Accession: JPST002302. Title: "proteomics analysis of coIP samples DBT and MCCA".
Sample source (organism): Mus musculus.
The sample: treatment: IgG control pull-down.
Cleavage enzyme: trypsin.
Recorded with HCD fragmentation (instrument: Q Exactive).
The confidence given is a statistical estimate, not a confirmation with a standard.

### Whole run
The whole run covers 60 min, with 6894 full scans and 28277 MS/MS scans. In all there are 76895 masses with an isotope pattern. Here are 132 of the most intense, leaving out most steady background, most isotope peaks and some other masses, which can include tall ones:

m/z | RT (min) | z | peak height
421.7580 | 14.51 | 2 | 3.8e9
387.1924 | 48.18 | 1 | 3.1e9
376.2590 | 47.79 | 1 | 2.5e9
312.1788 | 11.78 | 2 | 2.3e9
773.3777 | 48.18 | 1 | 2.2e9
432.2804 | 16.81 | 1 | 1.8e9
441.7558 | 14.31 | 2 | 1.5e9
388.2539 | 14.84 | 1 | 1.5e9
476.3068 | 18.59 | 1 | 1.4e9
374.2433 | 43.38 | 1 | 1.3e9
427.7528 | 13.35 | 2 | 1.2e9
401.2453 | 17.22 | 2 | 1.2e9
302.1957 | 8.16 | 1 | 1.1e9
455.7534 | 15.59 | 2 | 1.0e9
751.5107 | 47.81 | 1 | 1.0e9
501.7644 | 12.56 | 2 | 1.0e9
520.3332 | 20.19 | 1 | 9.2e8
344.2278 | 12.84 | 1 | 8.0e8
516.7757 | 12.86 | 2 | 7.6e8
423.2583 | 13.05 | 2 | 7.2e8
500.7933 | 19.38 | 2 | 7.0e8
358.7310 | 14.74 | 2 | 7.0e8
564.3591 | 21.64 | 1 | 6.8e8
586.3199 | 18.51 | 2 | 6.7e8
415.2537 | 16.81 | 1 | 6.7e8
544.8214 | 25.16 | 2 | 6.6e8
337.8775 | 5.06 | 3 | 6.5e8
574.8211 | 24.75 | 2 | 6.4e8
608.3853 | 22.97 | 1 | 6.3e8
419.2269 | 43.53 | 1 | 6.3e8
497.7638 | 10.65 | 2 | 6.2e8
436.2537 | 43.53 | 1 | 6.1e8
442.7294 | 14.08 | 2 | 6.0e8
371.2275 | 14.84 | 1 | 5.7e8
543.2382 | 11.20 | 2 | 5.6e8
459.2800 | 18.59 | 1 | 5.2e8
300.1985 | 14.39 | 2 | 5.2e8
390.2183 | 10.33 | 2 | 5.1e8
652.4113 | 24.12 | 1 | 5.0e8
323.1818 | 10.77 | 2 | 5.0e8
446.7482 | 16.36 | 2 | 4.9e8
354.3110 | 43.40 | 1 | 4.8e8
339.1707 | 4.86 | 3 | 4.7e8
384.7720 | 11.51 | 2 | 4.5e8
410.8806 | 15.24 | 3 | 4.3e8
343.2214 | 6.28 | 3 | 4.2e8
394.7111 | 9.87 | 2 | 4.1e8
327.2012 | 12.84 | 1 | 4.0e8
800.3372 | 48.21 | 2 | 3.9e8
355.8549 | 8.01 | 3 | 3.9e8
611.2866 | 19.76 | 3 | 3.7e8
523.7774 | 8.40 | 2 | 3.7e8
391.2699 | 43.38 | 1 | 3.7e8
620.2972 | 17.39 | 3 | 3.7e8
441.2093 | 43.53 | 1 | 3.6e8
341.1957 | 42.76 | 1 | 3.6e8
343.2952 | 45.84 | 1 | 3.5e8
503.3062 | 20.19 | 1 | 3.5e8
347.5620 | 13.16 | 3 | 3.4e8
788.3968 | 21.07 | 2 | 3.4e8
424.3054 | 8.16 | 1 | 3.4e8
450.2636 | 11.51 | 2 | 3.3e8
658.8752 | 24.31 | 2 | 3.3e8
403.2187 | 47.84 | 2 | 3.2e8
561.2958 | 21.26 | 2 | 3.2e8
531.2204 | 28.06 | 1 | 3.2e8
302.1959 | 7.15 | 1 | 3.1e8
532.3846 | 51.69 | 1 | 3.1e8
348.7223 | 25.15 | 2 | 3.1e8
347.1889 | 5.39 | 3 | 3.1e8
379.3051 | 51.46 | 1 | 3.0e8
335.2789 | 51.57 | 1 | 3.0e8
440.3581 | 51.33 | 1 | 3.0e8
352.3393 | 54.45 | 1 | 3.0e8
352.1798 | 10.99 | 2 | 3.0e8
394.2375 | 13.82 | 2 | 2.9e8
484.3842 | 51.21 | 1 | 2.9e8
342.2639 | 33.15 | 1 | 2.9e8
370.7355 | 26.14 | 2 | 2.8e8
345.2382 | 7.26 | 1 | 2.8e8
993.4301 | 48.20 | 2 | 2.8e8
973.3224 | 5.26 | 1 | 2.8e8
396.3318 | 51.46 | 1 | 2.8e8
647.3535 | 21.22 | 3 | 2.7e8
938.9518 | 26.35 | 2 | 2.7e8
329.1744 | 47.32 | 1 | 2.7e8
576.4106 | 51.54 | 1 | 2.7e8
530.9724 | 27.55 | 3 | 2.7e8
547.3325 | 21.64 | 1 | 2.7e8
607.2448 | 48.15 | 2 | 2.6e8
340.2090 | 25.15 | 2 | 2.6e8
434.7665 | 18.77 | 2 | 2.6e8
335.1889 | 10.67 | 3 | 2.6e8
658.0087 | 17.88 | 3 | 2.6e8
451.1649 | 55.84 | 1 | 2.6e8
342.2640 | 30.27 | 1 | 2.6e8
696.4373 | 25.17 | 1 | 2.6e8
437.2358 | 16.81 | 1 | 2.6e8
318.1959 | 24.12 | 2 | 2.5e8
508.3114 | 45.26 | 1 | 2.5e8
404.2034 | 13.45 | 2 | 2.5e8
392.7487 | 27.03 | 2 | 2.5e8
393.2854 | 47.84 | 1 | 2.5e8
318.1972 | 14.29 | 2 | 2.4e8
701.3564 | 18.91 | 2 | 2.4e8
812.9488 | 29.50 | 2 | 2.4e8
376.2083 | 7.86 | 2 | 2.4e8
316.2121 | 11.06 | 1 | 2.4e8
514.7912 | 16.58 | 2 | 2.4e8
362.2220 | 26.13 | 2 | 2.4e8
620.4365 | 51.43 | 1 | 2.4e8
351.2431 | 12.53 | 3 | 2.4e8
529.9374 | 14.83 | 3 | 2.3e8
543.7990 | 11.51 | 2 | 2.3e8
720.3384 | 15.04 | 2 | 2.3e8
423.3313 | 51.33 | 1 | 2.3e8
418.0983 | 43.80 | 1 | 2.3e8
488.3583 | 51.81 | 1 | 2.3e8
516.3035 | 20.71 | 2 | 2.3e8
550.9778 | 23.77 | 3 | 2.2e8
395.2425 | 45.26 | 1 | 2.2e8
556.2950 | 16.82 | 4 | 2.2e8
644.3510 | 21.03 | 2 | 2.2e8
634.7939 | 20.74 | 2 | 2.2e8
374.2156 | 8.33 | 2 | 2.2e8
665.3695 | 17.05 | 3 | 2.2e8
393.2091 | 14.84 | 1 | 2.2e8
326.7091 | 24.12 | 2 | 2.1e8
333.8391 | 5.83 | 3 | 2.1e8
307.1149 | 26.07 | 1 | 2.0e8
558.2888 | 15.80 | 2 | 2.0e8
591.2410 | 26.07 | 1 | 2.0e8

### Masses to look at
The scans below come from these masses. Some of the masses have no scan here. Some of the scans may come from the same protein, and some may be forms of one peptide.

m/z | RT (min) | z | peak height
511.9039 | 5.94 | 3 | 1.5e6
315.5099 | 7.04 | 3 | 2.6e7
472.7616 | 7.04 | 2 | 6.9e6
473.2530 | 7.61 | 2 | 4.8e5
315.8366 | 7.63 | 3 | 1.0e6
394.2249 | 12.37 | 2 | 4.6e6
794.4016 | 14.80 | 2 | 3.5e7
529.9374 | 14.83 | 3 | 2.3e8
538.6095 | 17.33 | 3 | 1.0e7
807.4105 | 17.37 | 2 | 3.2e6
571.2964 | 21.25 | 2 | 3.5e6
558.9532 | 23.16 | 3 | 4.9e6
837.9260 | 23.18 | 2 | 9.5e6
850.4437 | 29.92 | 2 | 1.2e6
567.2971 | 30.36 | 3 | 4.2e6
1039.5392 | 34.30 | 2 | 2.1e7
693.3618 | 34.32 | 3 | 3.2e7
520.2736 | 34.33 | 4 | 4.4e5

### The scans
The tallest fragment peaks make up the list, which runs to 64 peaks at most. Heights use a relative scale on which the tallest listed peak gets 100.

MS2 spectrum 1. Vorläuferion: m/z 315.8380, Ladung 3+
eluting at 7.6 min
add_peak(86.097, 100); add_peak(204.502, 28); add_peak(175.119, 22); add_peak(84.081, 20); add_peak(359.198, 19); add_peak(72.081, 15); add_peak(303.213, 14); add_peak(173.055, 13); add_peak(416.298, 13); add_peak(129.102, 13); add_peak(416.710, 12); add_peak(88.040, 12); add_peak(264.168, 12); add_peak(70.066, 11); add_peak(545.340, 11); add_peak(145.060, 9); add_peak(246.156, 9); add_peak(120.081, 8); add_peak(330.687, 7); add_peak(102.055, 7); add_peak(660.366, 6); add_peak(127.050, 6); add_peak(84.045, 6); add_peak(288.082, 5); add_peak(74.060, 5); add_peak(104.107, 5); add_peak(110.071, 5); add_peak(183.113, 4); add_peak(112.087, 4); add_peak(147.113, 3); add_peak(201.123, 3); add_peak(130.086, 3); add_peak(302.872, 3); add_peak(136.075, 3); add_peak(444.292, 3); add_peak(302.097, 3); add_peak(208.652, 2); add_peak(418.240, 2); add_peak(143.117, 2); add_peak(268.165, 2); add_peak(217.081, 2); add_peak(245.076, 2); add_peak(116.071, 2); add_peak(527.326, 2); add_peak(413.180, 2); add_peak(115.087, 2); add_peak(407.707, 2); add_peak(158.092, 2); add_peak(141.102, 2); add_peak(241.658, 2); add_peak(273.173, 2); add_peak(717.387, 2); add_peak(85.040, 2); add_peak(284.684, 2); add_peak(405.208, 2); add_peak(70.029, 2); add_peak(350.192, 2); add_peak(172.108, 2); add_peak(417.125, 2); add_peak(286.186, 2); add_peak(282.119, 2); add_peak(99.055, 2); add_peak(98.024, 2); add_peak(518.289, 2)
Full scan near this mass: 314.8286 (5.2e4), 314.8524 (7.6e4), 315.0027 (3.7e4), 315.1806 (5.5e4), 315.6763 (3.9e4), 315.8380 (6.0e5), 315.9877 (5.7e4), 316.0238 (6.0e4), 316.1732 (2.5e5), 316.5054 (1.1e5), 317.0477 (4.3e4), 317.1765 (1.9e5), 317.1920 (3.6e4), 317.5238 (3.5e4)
Labelled peaks: [(175.119, "y(1) +R"), (303.213, "y(2) +K"), (416.298, "y(3) +I"), (208.652, "y(3) 2+"), (545.340, "y(4) +E"), (273.173, "y(4) 2+"), (660.366, "y(5) +N[Deamidated]"), (330.687, "y(5) 2+"), (717.387, "y(6) +G"), (359.198, "y(6) 2+"), (416.710, "y(7) 2+ +D"), (158.092, "y(1)-NH3"), (286.186, "y(2)-NH3"), (527.326, "y(4)-H2O"), (264.168, "y(4)-H2O 2+"), (350.192, "y(6)-H2O 2+"), (407.707, "y(7)-H2O 2+"), (201.123, "a(2)"), (145.060, "internal-DG-CO"), (173.055, "internal-DG"), (217.081, "internal-N[Deamidated]E-CO"), (245.076, "internal-N[Deamidated]E"), (288.082, "internal-DGN[Deamidated]"), (302.097, "internal-GN[Deamidated]E"), (417.125, "internal-DGN[Deamidated]E"), (84.045, "Imm-E-H2O"), (84.081, "Imm-K-NH3"), (86.097, "Imm-L/I"), (88.040, "Imm-D"), (102.055, "Imm-E"), (112.087, "Imm-R-NH3")]
Shortlist:
1) LDGN[Deamidated]EIKR [99%]
Source protein: Fibromodulin (Fmod, P50608)

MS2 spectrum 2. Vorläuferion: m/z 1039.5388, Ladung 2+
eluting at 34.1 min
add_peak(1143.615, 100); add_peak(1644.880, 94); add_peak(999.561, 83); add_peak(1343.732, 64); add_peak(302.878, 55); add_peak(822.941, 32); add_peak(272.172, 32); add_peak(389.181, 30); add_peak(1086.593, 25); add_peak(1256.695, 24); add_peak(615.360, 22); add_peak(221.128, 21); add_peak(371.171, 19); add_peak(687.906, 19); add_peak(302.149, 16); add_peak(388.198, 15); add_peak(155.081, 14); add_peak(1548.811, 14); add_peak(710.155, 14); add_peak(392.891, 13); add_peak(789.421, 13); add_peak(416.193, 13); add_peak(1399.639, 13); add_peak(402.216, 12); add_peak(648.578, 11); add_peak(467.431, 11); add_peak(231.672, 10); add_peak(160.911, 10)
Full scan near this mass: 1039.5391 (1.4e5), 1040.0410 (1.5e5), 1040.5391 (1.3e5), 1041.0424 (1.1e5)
Labelled peaks: [(272.172, "y(2) +PR"), (615.360, "y(5) +PVF"), (789.421, "y(7) +SS"), (999.561, "y(9) +PL"), (1086.593, "y(10) +S"), (1143.615, "y(11) +G"), (1256.695, "y(12) +L"), (1343.732, "y(13) +S"), (1644.880, "y(16) +PGF"), (822.941, "y(16) 2+"), (402.216, "y(3)-NH3"), (416.193, "b(5)-H2O"), (221.128, "a(2)"), (155.081, "internal-PG"), (302.149, "internal-PGF"), (389.181, "internal-PGFS")]
Shortlist:
1) TFGGAPGFSLGSPLSSPVFPR [90%]
Source protein: Desmin (Des, P31001)

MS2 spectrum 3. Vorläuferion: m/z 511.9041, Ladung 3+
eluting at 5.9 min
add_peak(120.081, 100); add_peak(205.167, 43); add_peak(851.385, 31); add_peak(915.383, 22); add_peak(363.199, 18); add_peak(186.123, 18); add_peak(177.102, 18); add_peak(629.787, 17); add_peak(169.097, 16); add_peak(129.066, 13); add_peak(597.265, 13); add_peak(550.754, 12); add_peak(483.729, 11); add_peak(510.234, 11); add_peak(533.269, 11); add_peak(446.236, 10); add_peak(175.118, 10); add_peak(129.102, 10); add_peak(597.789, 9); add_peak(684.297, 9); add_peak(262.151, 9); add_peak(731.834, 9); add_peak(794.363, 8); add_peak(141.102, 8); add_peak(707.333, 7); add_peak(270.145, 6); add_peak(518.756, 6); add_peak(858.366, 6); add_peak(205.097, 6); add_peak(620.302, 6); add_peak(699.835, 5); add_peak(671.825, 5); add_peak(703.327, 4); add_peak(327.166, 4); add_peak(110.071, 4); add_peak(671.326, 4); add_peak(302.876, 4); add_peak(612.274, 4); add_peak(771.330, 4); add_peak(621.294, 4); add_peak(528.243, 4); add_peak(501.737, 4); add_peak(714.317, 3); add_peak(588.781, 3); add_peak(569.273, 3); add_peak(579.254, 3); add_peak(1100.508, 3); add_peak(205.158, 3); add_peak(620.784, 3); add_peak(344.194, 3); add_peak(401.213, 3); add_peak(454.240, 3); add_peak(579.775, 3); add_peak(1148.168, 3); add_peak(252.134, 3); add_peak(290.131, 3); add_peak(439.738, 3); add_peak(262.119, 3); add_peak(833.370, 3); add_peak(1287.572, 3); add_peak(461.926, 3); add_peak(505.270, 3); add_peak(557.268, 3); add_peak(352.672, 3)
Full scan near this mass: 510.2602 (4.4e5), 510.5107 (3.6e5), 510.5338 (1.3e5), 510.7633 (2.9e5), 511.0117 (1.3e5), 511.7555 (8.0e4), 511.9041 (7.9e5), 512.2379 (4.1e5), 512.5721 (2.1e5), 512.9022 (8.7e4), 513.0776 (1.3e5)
Labelled peaks: [(175.118, "y(1) +R"), (262.151, "y(2) +S"), (363.199, "y(3) +T"), (510.234, "y(4) +M[Oxidation]"), (597.265, "y(5) +S"), (684.297, "y(6) +S"), (771.330, "y(7) +S"), (858.366, "y(8) +S"), (915.383, "y(9) +G"), (1100.508, "y(10) +K[Carbamidomethyl]"), (550.754, "y(10) 2+"), (629.787, "y(12) 2+ +GT"), (703.327, "y(13) 2+ +F"), (731.834, "y(14) 2+ +G"), (129.066, "b(2) +AG"), (446.236, "y(4)-CH4SO"), (533.269, "y(5)-CH4SO"), (579.254, "y(5)-H2O"), (290.131, "y(5)-H2O 2+"), (620.302, "y(6)-CH4SO"), (707.333, "y(7)-CH4SO"), (794.363, "y(8)-CH4SO"), (851.385, "y(9)-CH4SO"), (518.756, "y(10)-CH4SO 2+"), (597.789, "y(12)-CH4SO 2+"), (620.784, "y(12)-H2O 2+"), (671.326, "y(13)-CH4SO 2+"), (699.835, "y(14)-CH4SO 2+"), (177.102, "internal-GF-CO"), (205.097, "internal-GF"), (262.119, "internal-GFG"), (344.194, "internal-GTK[Carbamidomethyl]"), (401.213, "internal-GTK[Carbamidomethyl]G"), (120.081, "Imm-F"), (671.825, "y(13)-CH4SO 2+ isotope")]
Shortlist:
1) AGFGTK[Carbamidomethyl]GSSSSM[Oxidation]TSR [90%]
Source protein: Desmin (Des, P31001)

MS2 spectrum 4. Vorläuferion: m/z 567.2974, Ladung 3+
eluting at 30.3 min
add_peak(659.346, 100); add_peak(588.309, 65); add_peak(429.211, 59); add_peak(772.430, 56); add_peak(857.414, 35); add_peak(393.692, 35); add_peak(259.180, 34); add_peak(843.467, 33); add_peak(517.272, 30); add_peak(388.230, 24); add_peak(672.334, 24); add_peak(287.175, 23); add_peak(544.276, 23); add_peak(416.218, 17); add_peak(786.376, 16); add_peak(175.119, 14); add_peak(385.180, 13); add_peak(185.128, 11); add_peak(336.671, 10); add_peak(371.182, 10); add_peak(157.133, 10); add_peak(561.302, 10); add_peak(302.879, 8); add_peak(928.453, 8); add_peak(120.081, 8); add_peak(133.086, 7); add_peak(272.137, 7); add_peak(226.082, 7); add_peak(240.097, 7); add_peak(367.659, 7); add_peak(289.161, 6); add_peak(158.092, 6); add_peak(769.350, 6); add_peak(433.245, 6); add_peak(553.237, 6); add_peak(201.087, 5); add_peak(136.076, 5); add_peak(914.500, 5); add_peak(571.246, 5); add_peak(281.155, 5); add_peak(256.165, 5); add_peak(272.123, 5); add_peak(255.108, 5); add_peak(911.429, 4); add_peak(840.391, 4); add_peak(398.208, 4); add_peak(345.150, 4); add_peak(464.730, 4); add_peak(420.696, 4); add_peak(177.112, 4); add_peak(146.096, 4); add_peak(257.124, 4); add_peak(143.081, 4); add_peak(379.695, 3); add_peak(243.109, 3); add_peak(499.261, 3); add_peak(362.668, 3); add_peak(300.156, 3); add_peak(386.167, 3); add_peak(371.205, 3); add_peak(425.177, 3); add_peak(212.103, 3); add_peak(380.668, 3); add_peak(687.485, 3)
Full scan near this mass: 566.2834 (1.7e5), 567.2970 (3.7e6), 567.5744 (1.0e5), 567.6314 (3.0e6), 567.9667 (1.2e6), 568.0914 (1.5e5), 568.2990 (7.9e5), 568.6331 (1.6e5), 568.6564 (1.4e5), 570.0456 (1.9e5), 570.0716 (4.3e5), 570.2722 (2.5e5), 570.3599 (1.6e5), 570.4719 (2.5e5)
Labelled peaks: [(175.119, "y(1) +R"), (289.161, "y(2) +N"), (388.230, "y(3) +V"), (517.272, "y(4) +E"), (588.309, "y(5) +A"), (659.346, "y(6) +A"), (772.430, "y(7) +L"), (843.467, "y(8) +A"), (914.500, "y(9) +A"), (287.175, "b(2) +[Delta:H(2)C(2)]-FL"), (416.218, "b(3) +E"), (544.276, "b(4) +Q"), (672.334, "b(5) +Q"), (786.376, "b(6) +N"), (857.414, "b(7) +A"), (928.453, "b(8) +A"), (158.092, "y(1)-NH3"), (272.137, "y(2)-NH3"), (371.205, "y(3)-NH3"), (499.261, "y(4)-H2O"), (398.208, "b(3)-H2O"), (769.350, "b(6)-NH3"), (840.391, "b(7)-NH3"), (911.429, "b(8)-NH3"), (146.096, "a(1)"), (259.180, "a(2)"), (143.081, "internal-AA"), (157.133, "internal-AL-CO"), (185.128, "internal-AL"), (201.087, "internal-AE"), (243.109, "internal-QN"), (256.165, "internal-AAL"), (257.124, "internal-QQ"), (272.123, "internal-AAE"), (300.156, "internal-AEV"), (385.180, "internal-QNAA"), (386.167, "internal-EQQ"), (120.081, "Imm-F")]
Shortlist:
1) [Delta:H(2)C(2)]-FLEQQNAALAAEVNR [65%]
2) none of these [35%]
Source protein: Desmin (Des, P31001), if the peptide is right

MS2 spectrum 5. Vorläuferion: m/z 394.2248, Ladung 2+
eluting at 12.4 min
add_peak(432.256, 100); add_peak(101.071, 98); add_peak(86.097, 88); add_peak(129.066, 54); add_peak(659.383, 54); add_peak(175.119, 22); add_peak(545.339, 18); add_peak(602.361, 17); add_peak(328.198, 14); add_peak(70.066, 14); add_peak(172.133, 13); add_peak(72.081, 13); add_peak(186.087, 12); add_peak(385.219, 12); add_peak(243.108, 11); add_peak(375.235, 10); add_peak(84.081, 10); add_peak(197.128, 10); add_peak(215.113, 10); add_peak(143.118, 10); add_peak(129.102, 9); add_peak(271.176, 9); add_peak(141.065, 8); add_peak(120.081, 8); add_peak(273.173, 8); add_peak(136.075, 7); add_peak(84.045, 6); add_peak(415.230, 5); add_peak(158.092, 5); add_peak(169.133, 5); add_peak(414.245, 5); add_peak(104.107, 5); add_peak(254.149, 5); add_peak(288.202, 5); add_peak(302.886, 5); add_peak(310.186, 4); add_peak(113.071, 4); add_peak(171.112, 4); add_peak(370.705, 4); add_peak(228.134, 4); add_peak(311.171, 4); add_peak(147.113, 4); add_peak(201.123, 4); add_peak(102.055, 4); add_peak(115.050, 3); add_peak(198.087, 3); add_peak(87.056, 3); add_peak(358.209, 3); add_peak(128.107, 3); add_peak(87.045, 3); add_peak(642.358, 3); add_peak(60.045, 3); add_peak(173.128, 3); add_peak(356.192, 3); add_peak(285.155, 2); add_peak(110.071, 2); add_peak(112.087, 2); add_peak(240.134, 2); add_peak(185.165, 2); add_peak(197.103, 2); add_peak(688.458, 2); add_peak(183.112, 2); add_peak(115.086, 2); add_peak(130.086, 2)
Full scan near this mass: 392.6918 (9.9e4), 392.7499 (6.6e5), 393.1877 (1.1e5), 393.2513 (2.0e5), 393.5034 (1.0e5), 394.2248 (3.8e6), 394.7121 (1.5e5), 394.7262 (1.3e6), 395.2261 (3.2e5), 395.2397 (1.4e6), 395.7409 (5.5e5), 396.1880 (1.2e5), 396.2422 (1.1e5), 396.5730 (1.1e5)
Labelled peaks: [(175.119, "y(1) +R"), (288.202, "y(2) +L"), (375.235, "y(3) +S"), (432.256, "y(4) +G"), (545.339, "y(5) +L"), (273.173, "y(5) 2+"), (602.361, "y(6) +G"), (659.383, "y(7) +G"), (129.066, "b(2) +GA"), (186.087, "b(3) +G"), (243.108, "b(4) +G"), (356.192, "b(5) +L"), (271.176, "y(2)-NH3"), (358.209, "y(3)-NH3"), (414.245, "y(4)-H2O"), (415.230, "y(4)-NH3"), (642.358, "y(7)-NH3"), (101.071, "a(2)"), (158.092, "a(3)"), (215.113, "a(4)"), (328.198, "a(5)"), (385.219, "precursor-H2O 2+"), (87.056, "internal-GG-CO"), (115.050, "internal-GG"), (143.118, "internal-GL-CO"), (171.112, "internal-GL"), (173.128, "internal-SL-CO"), (183.112, "internal-SL-H2O"), (201.123, "internal-SL"), (228.134, "internal-GGL"), (285.155, "internal-GGLG"), (60.045, "Imm-S"), (86.097, "Imm-L/I"), (112.087, "Imm-R-NH3")]
Shortlist:
1) GAGGLGSLR [99%]
Source protein: Desmin (Des, P31001)

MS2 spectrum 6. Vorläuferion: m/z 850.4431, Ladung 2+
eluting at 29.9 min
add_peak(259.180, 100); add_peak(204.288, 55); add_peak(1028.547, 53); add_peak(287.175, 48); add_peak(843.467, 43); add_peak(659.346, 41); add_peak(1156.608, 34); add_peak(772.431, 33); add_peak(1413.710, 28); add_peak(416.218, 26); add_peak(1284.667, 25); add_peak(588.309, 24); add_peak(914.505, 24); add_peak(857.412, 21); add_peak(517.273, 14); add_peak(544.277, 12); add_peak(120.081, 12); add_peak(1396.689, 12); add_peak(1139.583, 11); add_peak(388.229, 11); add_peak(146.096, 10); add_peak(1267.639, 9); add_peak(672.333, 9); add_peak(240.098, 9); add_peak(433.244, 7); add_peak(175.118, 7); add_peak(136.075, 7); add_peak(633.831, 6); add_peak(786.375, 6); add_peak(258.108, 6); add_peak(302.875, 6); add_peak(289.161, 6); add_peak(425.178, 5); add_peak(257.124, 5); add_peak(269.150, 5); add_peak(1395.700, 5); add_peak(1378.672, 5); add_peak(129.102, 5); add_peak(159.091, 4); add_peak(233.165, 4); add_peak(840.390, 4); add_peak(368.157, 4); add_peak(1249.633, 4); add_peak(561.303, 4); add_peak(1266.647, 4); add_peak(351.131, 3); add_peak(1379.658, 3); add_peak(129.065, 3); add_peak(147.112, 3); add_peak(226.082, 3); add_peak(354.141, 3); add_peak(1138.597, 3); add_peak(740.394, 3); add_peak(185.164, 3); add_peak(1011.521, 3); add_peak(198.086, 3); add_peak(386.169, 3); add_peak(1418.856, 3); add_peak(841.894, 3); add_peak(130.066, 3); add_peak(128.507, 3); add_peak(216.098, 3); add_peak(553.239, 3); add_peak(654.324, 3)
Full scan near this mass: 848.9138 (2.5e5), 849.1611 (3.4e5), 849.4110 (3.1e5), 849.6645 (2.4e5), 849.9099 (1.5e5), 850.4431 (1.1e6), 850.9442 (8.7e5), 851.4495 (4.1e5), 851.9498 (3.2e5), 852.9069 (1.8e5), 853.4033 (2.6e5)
Labelled peaks: [(175.118, "y(1) +R"), (289.161, "y(2) +N"), (388.229, "y(3) +V"), (517.273, "y(4) +E"), (588.309, "y(5) +A"), (659.346, "y(6) +A"), (772.431, "y(7) +L"), (843.467, "y(8) +A"), (914.505, "y(9) +A"), (1028.547, "y(10) +N"), (1156.608, "y(11) +Q"), (1284.667, "y(12) +Q"), (1413.710, "y(13) +E"), (287.175, "b(2) +[Delta:H(2)C(2)]-FL"), (416.218, "b(3) +E"), (544.277, "b(4) +Q"), (672.333, "b(5) +Q"), (786.375, "b(6) +N"), (857.412, "b(7) +A"), (1011.521, "y(10)-NH3"), (1138.597, "y(11)-H2O"), (1139.583, "y(11)-NH3"), (1266.647, "y(12)-H2O"), (1267.639, "y(12)-NH3"), (633.831, "y(12)-H2O 2+"), (1395.700, "y(13)-H2O"), (1396.689, "y(13)-NH3"), (654.324, "b(5)-H2O"), (840.390, "b(7)-NH3"), (146.096, "a(1)"), (259.180, "a(2)"), (240.098, "internal-EQ-H2O"), (257.124, "internal-QQ"), (258.108, "internal-EQ"), (368.157, "internal-EQQ-H2O"), (386.169, "internal-EQQ"), (120.081, "Imm-F")]
Shortlist:
1) [Delta:H(2)C(2)]-FLEQQNAALAAEVNR [75%]
2) none of these [25%]
Source protein: Desmin (Des, P31001), if the peptide is right

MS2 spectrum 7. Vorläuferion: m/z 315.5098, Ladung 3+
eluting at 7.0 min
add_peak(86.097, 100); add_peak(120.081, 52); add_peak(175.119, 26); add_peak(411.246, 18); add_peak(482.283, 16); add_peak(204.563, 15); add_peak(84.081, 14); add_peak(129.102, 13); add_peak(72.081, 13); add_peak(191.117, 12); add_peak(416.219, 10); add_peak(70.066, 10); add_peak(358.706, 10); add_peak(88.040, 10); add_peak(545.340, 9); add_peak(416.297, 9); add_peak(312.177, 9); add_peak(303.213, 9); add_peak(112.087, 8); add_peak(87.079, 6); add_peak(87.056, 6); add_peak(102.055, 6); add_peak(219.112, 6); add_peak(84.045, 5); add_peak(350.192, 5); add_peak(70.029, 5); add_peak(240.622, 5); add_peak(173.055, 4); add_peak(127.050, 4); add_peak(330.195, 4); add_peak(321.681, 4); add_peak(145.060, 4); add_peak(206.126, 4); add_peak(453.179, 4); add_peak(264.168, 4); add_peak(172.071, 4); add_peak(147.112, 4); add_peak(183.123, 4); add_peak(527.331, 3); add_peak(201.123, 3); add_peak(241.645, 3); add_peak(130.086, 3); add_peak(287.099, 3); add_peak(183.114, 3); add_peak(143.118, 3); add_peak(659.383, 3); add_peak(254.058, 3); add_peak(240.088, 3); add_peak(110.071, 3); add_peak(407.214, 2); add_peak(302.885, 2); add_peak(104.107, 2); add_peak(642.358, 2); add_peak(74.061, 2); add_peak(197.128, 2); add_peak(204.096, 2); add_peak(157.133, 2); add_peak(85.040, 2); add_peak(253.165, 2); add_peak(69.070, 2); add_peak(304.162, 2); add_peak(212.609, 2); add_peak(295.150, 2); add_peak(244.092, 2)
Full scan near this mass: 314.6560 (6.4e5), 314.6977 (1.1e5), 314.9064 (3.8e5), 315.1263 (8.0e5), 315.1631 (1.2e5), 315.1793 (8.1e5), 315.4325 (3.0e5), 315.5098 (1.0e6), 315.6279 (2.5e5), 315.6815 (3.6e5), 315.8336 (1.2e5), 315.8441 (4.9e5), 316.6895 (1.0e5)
Compared with scan 1, this peptide measures about 0.98 Da lighter. The peaks in common include scan 1's y(1), y(2), y(3) and y(4). Shifted by that mass, divided by the ion's charge: that scan's y(5) to 659.383, y(5) 2+ to 330.195, y(6) 2+ to 358.706, y(7) 2+ to 416.219.
Labelled peaks: [(175.119, "y(1) +R"), (303.213, "y(2) +K"), (416.297, "y(3) +I"), (545.340, "y(4) +E"), (659.383, "y(5) +N"), (330.195, "y(5) 2+"), (358.706, "y(6) 2+ +G"), (416.219, "y(7) 2+ +D"), (527.331, "y(4)-H2O"), (264.168, "y(4)-H2O 2+"), (642.358, "y(5)-NH3"), (321.681, "y(5)-NH3 2+"), (350.192, "y(6)-NH3 2+"), (407.214, "y(7)-H2O 2+"), (201.123, "a(2)"), (287.099, "internal-DGN"), (84.045, "Imm-E-H2O"), (84.081, "Imm-K-NH3"), (86.097, "Imm-L/I"), (87.056, "Imm-N"), (88.040, "Imm-D"), (102.055, "Imm-E"), (112.087, "Imm-R-NH3")]
Shortlist:
1) LDGNEIKR [99%]
Source protein: Fibromodulin (Fmod, P50608)

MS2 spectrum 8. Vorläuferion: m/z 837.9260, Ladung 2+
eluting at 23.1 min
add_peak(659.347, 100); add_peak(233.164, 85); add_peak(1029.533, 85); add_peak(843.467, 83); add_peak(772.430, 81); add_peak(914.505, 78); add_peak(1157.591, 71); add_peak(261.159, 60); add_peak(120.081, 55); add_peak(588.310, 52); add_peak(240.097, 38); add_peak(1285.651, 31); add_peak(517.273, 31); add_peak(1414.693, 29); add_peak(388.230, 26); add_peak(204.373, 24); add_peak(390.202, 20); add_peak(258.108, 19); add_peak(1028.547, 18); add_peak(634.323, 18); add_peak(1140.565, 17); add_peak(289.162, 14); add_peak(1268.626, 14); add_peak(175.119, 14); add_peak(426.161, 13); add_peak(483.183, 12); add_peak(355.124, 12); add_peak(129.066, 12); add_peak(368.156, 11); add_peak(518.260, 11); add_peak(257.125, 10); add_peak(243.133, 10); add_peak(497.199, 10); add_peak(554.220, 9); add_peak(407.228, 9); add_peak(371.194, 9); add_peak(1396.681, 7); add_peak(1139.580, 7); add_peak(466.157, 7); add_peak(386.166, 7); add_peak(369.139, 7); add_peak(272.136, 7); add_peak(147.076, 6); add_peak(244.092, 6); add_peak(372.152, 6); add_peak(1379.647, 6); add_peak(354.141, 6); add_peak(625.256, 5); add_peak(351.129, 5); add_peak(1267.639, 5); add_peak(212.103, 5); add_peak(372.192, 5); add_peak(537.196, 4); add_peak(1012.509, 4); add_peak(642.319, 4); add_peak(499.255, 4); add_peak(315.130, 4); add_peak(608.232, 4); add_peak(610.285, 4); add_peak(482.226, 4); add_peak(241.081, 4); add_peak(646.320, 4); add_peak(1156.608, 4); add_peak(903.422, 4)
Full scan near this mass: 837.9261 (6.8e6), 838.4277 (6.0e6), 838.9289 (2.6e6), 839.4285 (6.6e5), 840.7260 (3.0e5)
Labelled peaks: [(175.119, "y(1) +R"), (289.162, "y(2) +N"), (388.230, "y(3) +V"), (517.273, "y(4) +E"), (588.310, "y(5) +A"), (659.347, "y(6) +A"), (772.430, "y(7) +L"), (843.467, "y(8) +A"), (914.505, "y(9) +A"), (1029.533, "y(10) +N[Deamidated]"), (1157.591, "y(11) +Q"), (1285.651, "y(12) +Q"), (1414.693, "y(13) +E"), (261.159, "b(2) +FL"), (390.202, "b(3) +E"), (518.260, "b(4) +Q"), (646.320, "b(5) +Q"), (903.422, "b(8) +N[Deamidated]AA"), (272.136, "y(2)-NH3"), (642.319, "y(6)-NH3"), (1012.509, "y(10)-NH3"), (1139.580, "y(11)-H2O"), (1267.639, "y(12)-H2O"), (1268.626, "y(12)-NH3"), (634.323, "y(12)-H2O 2+"), (1396.681, "y(13)-H2O"), (372.192, "b(3)-H2O"), (1140.565, "b(11)-H2O"), (233.164, "a(2)"), (240.097, "internal-EQ-H2O"), (243.133, "internal-LE"), (244.092, "internal-QN[Deamidated]"), (257.125, "internal-QQ"), (258.108, "internal-EQ"), (315.130, "internal-QN[Deamidated]A"), (368.156, "internal-EQQ-H2O"), (371.194, "internal-LEQ"), (372.152, "internal-QQN[Deamidated]"), (386.166, "internal-EQQ"), (120.081, "Imm-F")]
Shortlist:
1) FLEQQN[Deamidated]AALAAEVNR [99%]
Source protein: Desmin (Des, P31001)

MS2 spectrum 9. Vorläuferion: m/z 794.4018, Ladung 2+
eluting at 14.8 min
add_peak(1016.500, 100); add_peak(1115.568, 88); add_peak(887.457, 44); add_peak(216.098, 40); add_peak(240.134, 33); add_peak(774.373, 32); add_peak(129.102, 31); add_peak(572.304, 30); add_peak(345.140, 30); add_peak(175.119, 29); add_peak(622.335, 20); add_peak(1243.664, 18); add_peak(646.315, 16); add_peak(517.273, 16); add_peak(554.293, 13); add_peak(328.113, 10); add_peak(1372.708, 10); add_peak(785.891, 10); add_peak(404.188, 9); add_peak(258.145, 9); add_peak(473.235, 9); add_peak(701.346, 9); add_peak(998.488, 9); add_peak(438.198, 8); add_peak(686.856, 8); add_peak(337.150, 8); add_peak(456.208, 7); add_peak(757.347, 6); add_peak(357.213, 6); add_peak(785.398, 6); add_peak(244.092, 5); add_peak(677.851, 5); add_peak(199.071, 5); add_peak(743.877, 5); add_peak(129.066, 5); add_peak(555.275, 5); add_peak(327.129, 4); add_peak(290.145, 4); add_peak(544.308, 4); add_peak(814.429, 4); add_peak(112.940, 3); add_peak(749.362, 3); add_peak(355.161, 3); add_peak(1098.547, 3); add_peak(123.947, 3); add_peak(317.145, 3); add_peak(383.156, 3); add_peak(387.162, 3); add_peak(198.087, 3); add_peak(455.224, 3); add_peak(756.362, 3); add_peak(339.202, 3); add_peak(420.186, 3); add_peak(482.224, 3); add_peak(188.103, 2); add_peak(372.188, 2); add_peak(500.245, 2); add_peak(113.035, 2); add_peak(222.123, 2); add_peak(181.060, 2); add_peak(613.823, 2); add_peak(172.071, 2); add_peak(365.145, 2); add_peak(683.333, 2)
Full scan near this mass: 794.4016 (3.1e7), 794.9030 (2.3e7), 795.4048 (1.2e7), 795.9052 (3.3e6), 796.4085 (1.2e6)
Labelled peaks: [(175.119, "y(1) +R"), (290.145, "y(2) +D"), (404.188, "y(3) +N"), (517.273, "y(4) +L"), (646.315, "y(5) +E"), (774.373, "y(6) +Q"), (887.457, "y(7) +L"), (1016.500, "y(8) +E"), (1115.568, "y(9) +V"), (1243.664, "y(10) +K"), (622.335, "y(10) 2+"), (1372.708, "y(11) +E"), (686.856, "y(11) 2+"), (743.877, "y(12) 2+ +N"), (216.098, "b(2) +TN"), (345.140, "b(3) +E"), (473.235, "b(4) +K"), (572.304, "b(5) +V"), (701.346, "b(6) +E"), (814.429, "b(7) +L"), (387.162, "y(3)-NH3"), (500.245, "y(4)-NH3"), (756.362, "y(6)-H2O"), (757.347, "y(6)-NH3"), (998.488, "y(8)-H2O"), (1098.547, "y(9)-NH3"), (613.823, "y(10)-NH3 2+"), (677.851, "y(11)-H2O 2+"), (198.087, "b(2)-H2O"), (199.071, "b(2)-NH3"), (327.129, "b(3)-H2O"), (328.113, "b(3)-NH3"), (455.224, "b(4)-H2O"), (456.208, "b(4)-NH3"), (554.293, "b(5)-H2O"), (555.275, "b(5)-NH3"), (683.333, "b(6)-H2O"), (188.103, "a(2)"), (317.145, "a(3)"), (544.308, "a(5)"), (785.398, "precursor-H2O 2+"), (785.891, "precursor-NH3 2+"), (240.134, "internal-EK-H2O"), (244.092, "internal-NE"), (258.145, "internal-EK"), (339.202, "internal-EKV-H2O"), (357.213, "internal-EKV"), (372.188, "internal-NEK")]
Shortlist:
1) TNEKVELQELNDR [99%]
Source protein: Desmin (Des, P31001) (or a close relative)

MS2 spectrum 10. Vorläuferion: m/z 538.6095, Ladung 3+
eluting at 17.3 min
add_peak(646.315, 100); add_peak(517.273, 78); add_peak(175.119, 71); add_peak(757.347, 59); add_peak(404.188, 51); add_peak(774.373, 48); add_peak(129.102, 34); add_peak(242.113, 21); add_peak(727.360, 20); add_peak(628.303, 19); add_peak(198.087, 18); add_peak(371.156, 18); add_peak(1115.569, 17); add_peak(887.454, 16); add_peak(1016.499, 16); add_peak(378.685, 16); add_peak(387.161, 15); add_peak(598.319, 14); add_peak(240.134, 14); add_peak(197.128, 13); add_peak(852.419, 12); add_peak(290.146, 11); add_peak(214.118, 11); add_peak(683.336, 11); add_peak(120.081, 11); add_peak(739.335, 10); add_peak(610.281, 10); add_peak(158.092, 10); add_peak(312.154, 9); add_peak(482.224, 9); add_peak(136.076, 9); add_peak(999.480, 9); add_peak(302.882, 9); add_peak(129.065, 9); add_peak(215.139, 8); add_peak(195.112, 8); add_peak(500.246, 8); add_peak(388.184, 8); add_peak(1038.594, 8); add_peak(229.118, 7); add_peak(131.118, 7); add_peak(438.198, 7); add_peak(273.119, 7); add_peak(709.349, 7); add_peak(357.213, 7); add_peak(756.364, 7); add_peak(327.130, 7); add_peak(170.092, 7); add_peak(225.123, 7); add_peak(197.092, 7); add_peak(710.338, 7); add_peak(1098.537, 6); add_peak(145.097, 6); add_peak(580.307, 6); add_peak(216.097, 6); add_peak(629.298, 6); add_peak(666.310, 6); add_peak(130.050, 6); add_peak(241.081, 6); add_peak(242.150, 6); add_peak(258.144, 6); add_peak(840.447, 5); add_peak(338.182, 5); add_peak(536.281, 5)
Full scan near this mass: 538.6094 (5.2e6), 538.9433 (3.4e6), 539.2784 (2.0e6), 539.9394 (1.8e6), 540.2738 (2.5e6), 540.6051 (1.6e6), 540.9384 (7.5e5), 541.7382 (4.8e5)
Compared with scan 9, this peptide measures about 26.02 Da heavier. The peaks in common include that scan's y(2), y(3), y(4), y(5), y(6), y(7), y(8) and y(9). Moved by the same mass: that scan's b(2) to 242.113, b(3) to 371.156, b(5) to 598.319, b(6) to 727.360, b(7) to 840.447.
Labelled peaks: [(175.119, "y(1) +R"), (290.146, "y(2) +D"), (404.188, "y(3) +N"), (517.273, "y(4) +L"), (646.315, "y(5) +E"), (774.373, "y(6) +Q"), (887.454, "y(7) +L"), (1016.499, "y(8) +E"), (1115.569, "y(9) +V"), (242.113, "b(2) +[Delta:H(2)C(2)]-TN"), (371.156, "b(3) +E"), (598.319, "b(5) +KV"), (727.360, "b(6) +E"), (840.447, "b(7) +L"), (158.092, "y(1)-NH3"), (273.119, "y(2)-NH3"), (387.161, "y(3)-NH3"), (500.246, "y(4)-NH3"), (628.303, "y(5)-H2O"), (756.364, "y(6)-H2O"), (757.347, "y(6)-NH3"), (378.685, "y(6)-H2O 2+"), (999.480, "y(8)-NH3"), (1098.537, "y(9)-NH3"), (482.224, "b(4)-NH3"), (580.307, "b(5)-H2O"), (709.349, "b(6)-H2O"), (710.338, "b(6)-NH3"), (214.118, "a(2)"), (229.118, "internal-VE"), (240.134, "internal-EK-H2O"), (242.150, "internal-LQ"), (258.144, "internal-EK"), (357.213, "internal-EKV")]
Shortlist:
1) [Delta:H(2)C(2)]-TNEKVELQELNDR [90%]
Source protein: Desmin (Des, P31001) (or a close relative)

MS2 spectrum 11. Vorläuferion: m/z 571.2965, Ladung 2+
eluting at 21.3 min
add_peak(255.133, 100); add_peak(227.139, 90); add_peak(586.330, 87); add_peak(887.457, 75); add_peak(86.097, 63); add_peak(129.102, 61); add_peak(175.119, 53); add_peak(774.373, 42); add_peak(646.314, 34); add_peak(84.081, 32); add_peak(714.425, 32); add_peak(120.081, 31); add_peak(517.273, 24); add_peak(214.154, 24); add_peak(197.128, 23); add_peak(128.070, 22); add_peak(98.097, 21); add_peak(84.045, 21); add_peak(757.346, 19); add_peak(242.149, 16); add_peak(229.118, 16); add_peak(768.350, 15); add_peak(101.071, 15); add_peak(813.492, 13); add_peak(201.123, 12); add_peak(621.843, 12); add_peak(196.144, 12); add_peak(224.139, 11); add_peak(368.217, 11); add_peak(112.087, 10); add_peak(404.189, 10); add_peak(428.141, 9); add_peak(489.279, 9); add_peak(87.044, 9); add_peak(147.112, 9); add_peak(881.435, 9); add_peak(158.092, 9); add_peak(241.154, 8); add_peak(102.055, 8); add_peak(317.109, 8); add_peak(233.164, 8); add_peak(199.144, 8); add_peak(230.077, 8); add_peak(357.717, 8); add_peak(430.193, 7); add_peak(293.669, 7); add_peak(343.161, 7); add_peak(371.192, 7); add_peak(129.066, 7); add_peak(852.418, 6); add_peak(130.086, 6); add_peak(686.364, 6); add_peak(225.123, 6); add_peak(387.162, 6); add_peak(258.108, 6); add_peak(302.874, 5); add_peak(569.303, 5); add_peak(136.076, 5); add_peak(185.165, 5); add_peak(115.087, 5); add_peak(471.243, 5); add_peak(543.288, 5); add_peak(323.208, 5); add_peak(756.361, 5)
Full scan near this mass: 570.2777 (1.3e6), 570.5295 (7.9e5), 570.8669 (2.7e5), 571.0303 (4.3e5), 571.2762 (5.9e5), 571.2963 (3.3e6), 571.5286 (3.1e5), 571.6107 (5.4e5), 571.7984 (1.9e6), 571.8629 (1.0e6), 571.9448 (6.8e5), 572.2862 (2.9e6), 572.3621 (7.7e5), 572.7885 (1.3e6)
Against scan 10, this peptide measures about 472.23 Da lighter. Shared peaks include scan 10's y(1), y(3), y(4), y(5), y(6) and y(7). Shifted by that mass: that scan's b(6) to 255.133 (b(2) here), b(7) to 368.217 (b(3) here).
Labelled peaks: [(175.119, "y(1) +R"), (404.189, "y(3) +ND"), (517.273, "y(4) +L"), (646.314, "y(5) +E"), (774.373, "y(6) +Q"), (887.457, "y(7) +L"), (255.133, "b(2) +[Delta:H(2)C(2)]-VE"), (368.217, "b(3) +L"), (158.092, "y(1)-NH3"), (387.162, "y(3)-NH3"), (756.361, "y(6)-H2O"), (757.346, "y(6)-NH3"), (98.097, "a(1)"), (227.139, "a(2)"), (214.154, "internal-LQ-CO"), (230.077, "internal-ND"), (242.149, "internal-LQ"), (258.108, "internal-QE"), (343.161, "internal-LND"), (371.192, "internal-ELQ"), (84.045, "Imm-E-H2O"), (86.097, "Imm-L/I"), (101.071, "Imm-Q"), (102.055, "Imm-E"), (112.087, "Imm-R-NH3")]
Shortlist:
1) [Delta:H(2)C(2)]-VELQELNDR [85%]
2) none of these [15%]
Source protein: Desmin (Des, P31001) (or a close relative)

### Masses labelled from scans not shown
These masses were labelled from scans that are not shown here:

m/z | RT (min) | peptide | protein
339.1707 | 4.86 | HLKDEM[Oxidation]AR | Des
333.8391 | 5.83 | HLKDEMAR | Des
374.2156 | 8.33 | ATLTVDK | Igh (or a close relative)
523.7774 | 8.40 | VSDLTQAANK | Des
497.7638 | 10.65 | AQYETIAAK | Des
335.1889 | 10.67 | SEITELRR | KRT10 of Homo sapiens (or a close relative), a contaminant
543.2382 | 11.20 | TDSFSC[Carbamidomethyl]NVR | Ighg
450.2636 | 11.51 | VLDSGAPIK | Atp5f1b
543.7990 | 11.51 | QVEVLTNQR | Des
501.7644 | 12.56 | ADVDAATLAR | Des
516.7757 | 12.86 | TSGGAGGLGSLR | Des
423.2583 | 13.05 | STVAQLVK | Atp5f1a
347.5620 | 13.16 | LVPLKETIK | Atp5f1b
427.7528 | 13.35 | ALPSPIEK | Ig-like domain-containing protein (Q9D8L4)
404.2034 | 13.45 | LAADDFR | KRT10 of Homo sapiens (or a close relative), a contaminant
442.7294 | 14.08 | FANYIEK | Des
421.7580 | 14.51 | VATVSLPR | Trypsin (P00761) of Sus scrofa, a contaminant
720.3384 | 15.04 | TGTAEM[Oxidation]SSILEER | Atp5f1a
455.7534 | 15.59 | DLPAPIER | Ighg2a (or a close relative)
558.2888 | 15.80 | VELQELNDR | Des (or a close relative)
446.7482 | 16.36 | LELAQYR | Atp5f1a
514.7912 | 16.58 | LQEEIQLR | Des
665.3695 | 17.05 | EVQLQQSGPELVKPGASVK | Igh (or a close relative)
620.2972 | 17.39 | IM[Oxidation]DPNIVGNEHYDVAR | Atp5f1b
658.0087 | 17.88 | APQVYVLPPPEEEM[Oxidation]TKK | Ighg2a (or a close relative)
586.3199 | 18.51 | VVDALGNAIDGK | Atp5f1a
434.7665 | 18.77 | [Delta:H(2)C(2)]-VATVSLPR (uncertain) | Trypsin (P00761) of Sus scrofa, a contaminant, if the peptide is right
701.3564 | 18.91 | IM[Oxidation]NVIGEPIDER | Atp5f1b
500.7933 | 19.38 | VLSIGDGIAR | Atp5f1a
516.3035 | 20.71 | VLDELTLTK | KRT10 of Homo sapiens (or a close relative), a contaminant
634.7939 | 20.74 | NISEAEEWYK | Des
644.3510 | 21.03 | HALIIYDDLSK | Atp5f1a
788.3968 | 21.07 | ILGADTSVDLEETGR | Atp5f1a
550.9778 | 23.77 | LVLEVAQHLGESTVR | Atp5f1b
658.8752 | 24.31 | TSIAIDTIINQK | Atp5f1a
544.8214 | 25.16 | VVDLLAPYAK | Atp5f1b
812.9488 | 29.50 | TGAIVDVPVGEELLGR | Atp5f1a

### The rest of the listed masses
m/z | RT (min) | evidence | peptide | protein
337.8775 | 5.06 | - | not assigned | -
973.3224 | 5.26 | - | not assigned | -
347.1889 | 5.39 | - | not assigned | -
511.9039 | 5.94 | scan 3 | AGFGTK[Carbamidomethyl]GSSSSM[Oxidation]TSR | Des
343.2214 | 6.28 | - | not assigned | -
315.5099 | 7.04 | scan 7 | LDGNEIKR | Fmod
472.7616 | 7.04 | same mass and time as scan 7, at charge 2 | LDGNEIKR | Fmod
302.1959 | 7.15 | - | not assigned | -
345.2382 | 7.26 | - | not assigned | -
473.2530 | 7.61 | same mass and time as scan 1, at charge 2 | LDGN[Deamidated]EIKR | Fmod
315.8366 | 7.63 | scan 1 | LDGN[Deamidated]EIKR | Fmod
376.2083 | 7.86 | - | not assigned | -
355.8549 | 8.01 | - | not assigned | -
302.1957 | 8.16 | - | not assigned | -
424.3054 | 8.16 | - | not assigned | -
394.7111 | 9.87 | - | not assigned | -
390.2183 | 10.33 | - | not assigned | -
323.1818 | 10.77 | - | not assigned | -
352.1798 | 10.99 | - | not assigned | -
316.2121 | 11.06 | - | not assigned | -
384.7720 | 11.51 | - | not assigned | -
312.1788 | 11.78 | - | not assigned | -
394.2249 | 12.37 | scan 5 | GAGGLGSLR | Des
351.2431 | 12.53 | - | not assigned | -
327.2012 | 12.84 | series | probably a PEG-type polymer or detergent, one of a series with steps of C2H4O | -
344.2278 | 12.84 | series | probably a PEG-type polymer or detergent, one of a series with steps of C2H4O | -
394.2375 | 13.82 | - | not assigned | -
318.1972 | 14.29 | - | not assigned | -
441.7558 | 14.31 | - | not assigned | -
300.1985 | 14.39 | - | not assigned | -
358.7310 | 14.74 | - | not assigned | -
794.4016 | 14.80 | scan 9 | TNEKVELQELNDR | Des (or a close relative)
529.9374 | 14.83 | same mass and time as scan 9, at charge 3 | TNEKVELQELNDR | Des (or a close relative)
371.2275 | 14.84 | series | probably a PEG-type polymer or detergent, one of a series with steps of C2H4O | -
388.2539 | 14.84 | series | probably a PEG-type polymer or detergent, one of a series with steps of C2H4O | -
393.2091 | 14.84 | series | probably a PEG-type polymer or detergent, one of a series with steps of C2H4O | -
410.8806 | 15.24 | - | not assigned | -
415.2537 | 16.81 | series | probably a PEG-type polymer or detergent, one of a series with steps of C2H4O | -
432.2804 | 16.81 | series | probably a PEG-type polymer or detergent, one of a series with steps of C2H4O | -
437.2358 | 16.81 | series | probably a PEG-type polymer or detergent, one of a series with steps of C2H4O | -
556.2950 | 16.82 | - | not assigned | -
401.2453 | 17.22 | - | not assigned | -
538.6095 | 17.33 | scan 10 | [Delta:H(2)C(2)]-TNEKVELQELNDR | Des (or a close relative)
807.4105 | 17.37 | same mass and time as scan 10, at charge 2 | [Delta:H(2)C(2)]-TNEKVELQELNDR | Des (or a close relative)
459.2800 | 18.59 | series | probably a PEG-type polymer or detergent, one of a series with steps of C2H4O | -
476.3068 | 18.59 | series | probably a PEG-type polymer or detergent, one of a series with steps of C2H4O | -
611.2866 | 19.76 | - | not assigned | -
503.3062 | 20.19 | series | probably a PEG-type polymer or detergent, one of a series with steps of C2H4O | -
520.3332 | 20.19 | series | probably a PEG-type polymer or detergent, one of a series with steps of C2H4O | -
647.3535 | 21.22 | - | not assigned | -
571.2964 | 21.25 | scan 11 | [Delta:H(2)C(2)]-VELQELNDR | Des (or a close relative)
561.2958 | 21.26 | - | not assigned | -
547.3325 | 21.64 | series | probably a PEG-type polymer or detergent, one of a series with steps of C2H4O | -
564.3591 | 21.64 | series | probably a PEG-type polymer or detergent, one of a series with steps of C2H4O | -
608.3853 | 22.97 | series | probably a PEG-type polymer or detergent, one of a series with steps of C2H4O | -
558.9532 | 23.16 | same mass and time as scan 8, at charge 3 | FLEQQN[Deamidated]AALAAEVNR | Des
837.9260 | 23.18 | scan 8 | FLEQQN[Deamidated]AALAAEVNR | Des
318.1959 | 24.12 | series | probably a PEG-type polymer or detergent, one of a series with steps of C2H4O | -
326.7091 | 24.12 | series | probably a PEG-type polymer or detergent, one of a series with steps of C2H4O | -
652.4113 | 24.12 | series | probably a PEG-type polymer or detergent, one of a series with steps of C2H4O | -
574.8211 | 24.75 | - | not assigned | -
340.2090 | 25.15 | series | probably a PEG-type polymer or detergent, one of a series with steps of C2H4O | -
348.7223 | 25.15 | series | probably a PEG-type polymer or detergent, one of a series with steps of C2H4O | -
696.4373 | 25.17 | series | probably a PEG-type polymer or detergent, one of a series with steps of C2H4O | -
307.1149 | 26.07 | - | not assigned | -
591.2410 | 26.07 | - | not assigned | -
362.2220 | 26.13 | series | probably a PEG-type polymer or detergent, one of a series with steps of C2H4O | -
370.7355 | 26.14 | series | probably a PEG-type polymer or detergent, one of a series with steps of C2H4O | -
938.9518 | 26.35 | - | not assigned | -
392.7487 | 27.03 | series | probably a PEG-type polymer or detergent, one of a series with steps of C2H4O | -
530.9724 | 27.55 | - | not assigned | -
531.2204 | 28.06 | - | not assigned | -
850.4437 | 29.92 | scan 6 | [Delta:H(2)C(2)]-FLEQQNAALAAEVNR (uncertain) | Des, if the peptide is right
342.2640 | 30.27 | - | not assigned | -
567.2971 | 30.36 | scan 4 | [Delta:H(2)C(2)]-FLEQQNAALAAEVNR (uncertain) | Des, if the peptide is right
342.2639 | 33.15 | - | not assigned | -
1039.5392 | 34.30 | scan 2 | TFGGAPGFSLGSPLSSPVFPR | Des
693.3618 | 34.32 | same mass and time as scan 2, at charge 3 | TFGGAPGFSLGSPLSSPVFPR | Des
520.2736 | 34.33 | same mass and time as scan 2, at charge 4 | TFGGAPGFSLGSPLSSPVFPR | Des
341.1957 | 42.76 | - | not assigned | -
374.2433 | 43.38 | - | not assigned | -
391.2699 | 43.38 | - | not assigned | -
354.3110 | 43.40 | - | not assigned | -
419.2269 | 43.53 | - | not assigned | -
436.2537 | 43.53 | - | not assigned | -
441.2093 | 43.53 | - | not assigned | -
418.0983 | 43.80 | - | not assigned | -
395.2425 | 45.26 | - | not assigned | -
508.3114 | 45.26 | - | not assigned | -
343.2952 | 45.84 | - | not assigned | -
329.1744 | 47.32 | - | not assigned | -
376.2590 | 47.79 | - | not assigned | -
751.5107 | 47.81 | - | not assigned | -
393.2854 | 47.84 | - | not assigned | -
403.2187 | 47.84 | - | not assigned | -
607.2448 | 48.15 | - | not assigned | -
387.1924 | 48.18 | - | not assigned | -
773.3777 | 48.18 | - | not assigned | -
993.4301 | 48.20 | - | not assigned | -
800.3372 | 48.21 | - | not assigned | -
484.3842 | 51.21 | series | probably a PEG-type polymer or detergent, one of a series with steps of C2H4O | -
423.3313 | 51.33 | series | probably a PEG-type polymer or detergent, one of a series with steps of C2H4O | -
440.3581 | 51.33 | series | probably a PEG-type polymer or detergent, one of a series with steps of C2H4O | -
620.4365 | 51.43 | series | probably a PEG-type polymer or detergent, one of a series with steps of C2H4O | -
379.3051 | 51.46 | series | probably a PEG-type polymer or detergent, one of a series with steps of C2H4O | -
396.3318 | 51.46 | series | probably a PEG-type polymer or detergent, one of a series with steps of C2H4O | -
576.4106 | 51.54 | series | probably a PEG-type polymer or detergent, one of a series with steps of C2H4O | -
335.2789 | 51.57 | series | probably a PEG-type polymer or detergent, one of a series with steps of C2H4O | -
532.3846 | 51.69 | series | probably a PEG-type polymer or detergent, one of a series with steps of C2H4O | -
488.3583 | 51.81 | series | probably a PEG-type polymer or detergent, one of a series with steps of C2H4O | -
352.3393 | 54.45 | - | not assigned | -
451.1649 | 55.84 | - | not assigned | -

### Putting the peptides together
- Scans 2, 3, 5, 8, 9, 10 and 11: 6 peptides of Desmin (Des, P31001). These scans cover residues 17-52, 62-70, 105-117 and 127-141 of its 469 residues. 2 of the peptides could also come from a close relative. Scans 4 and 6 may belong here too.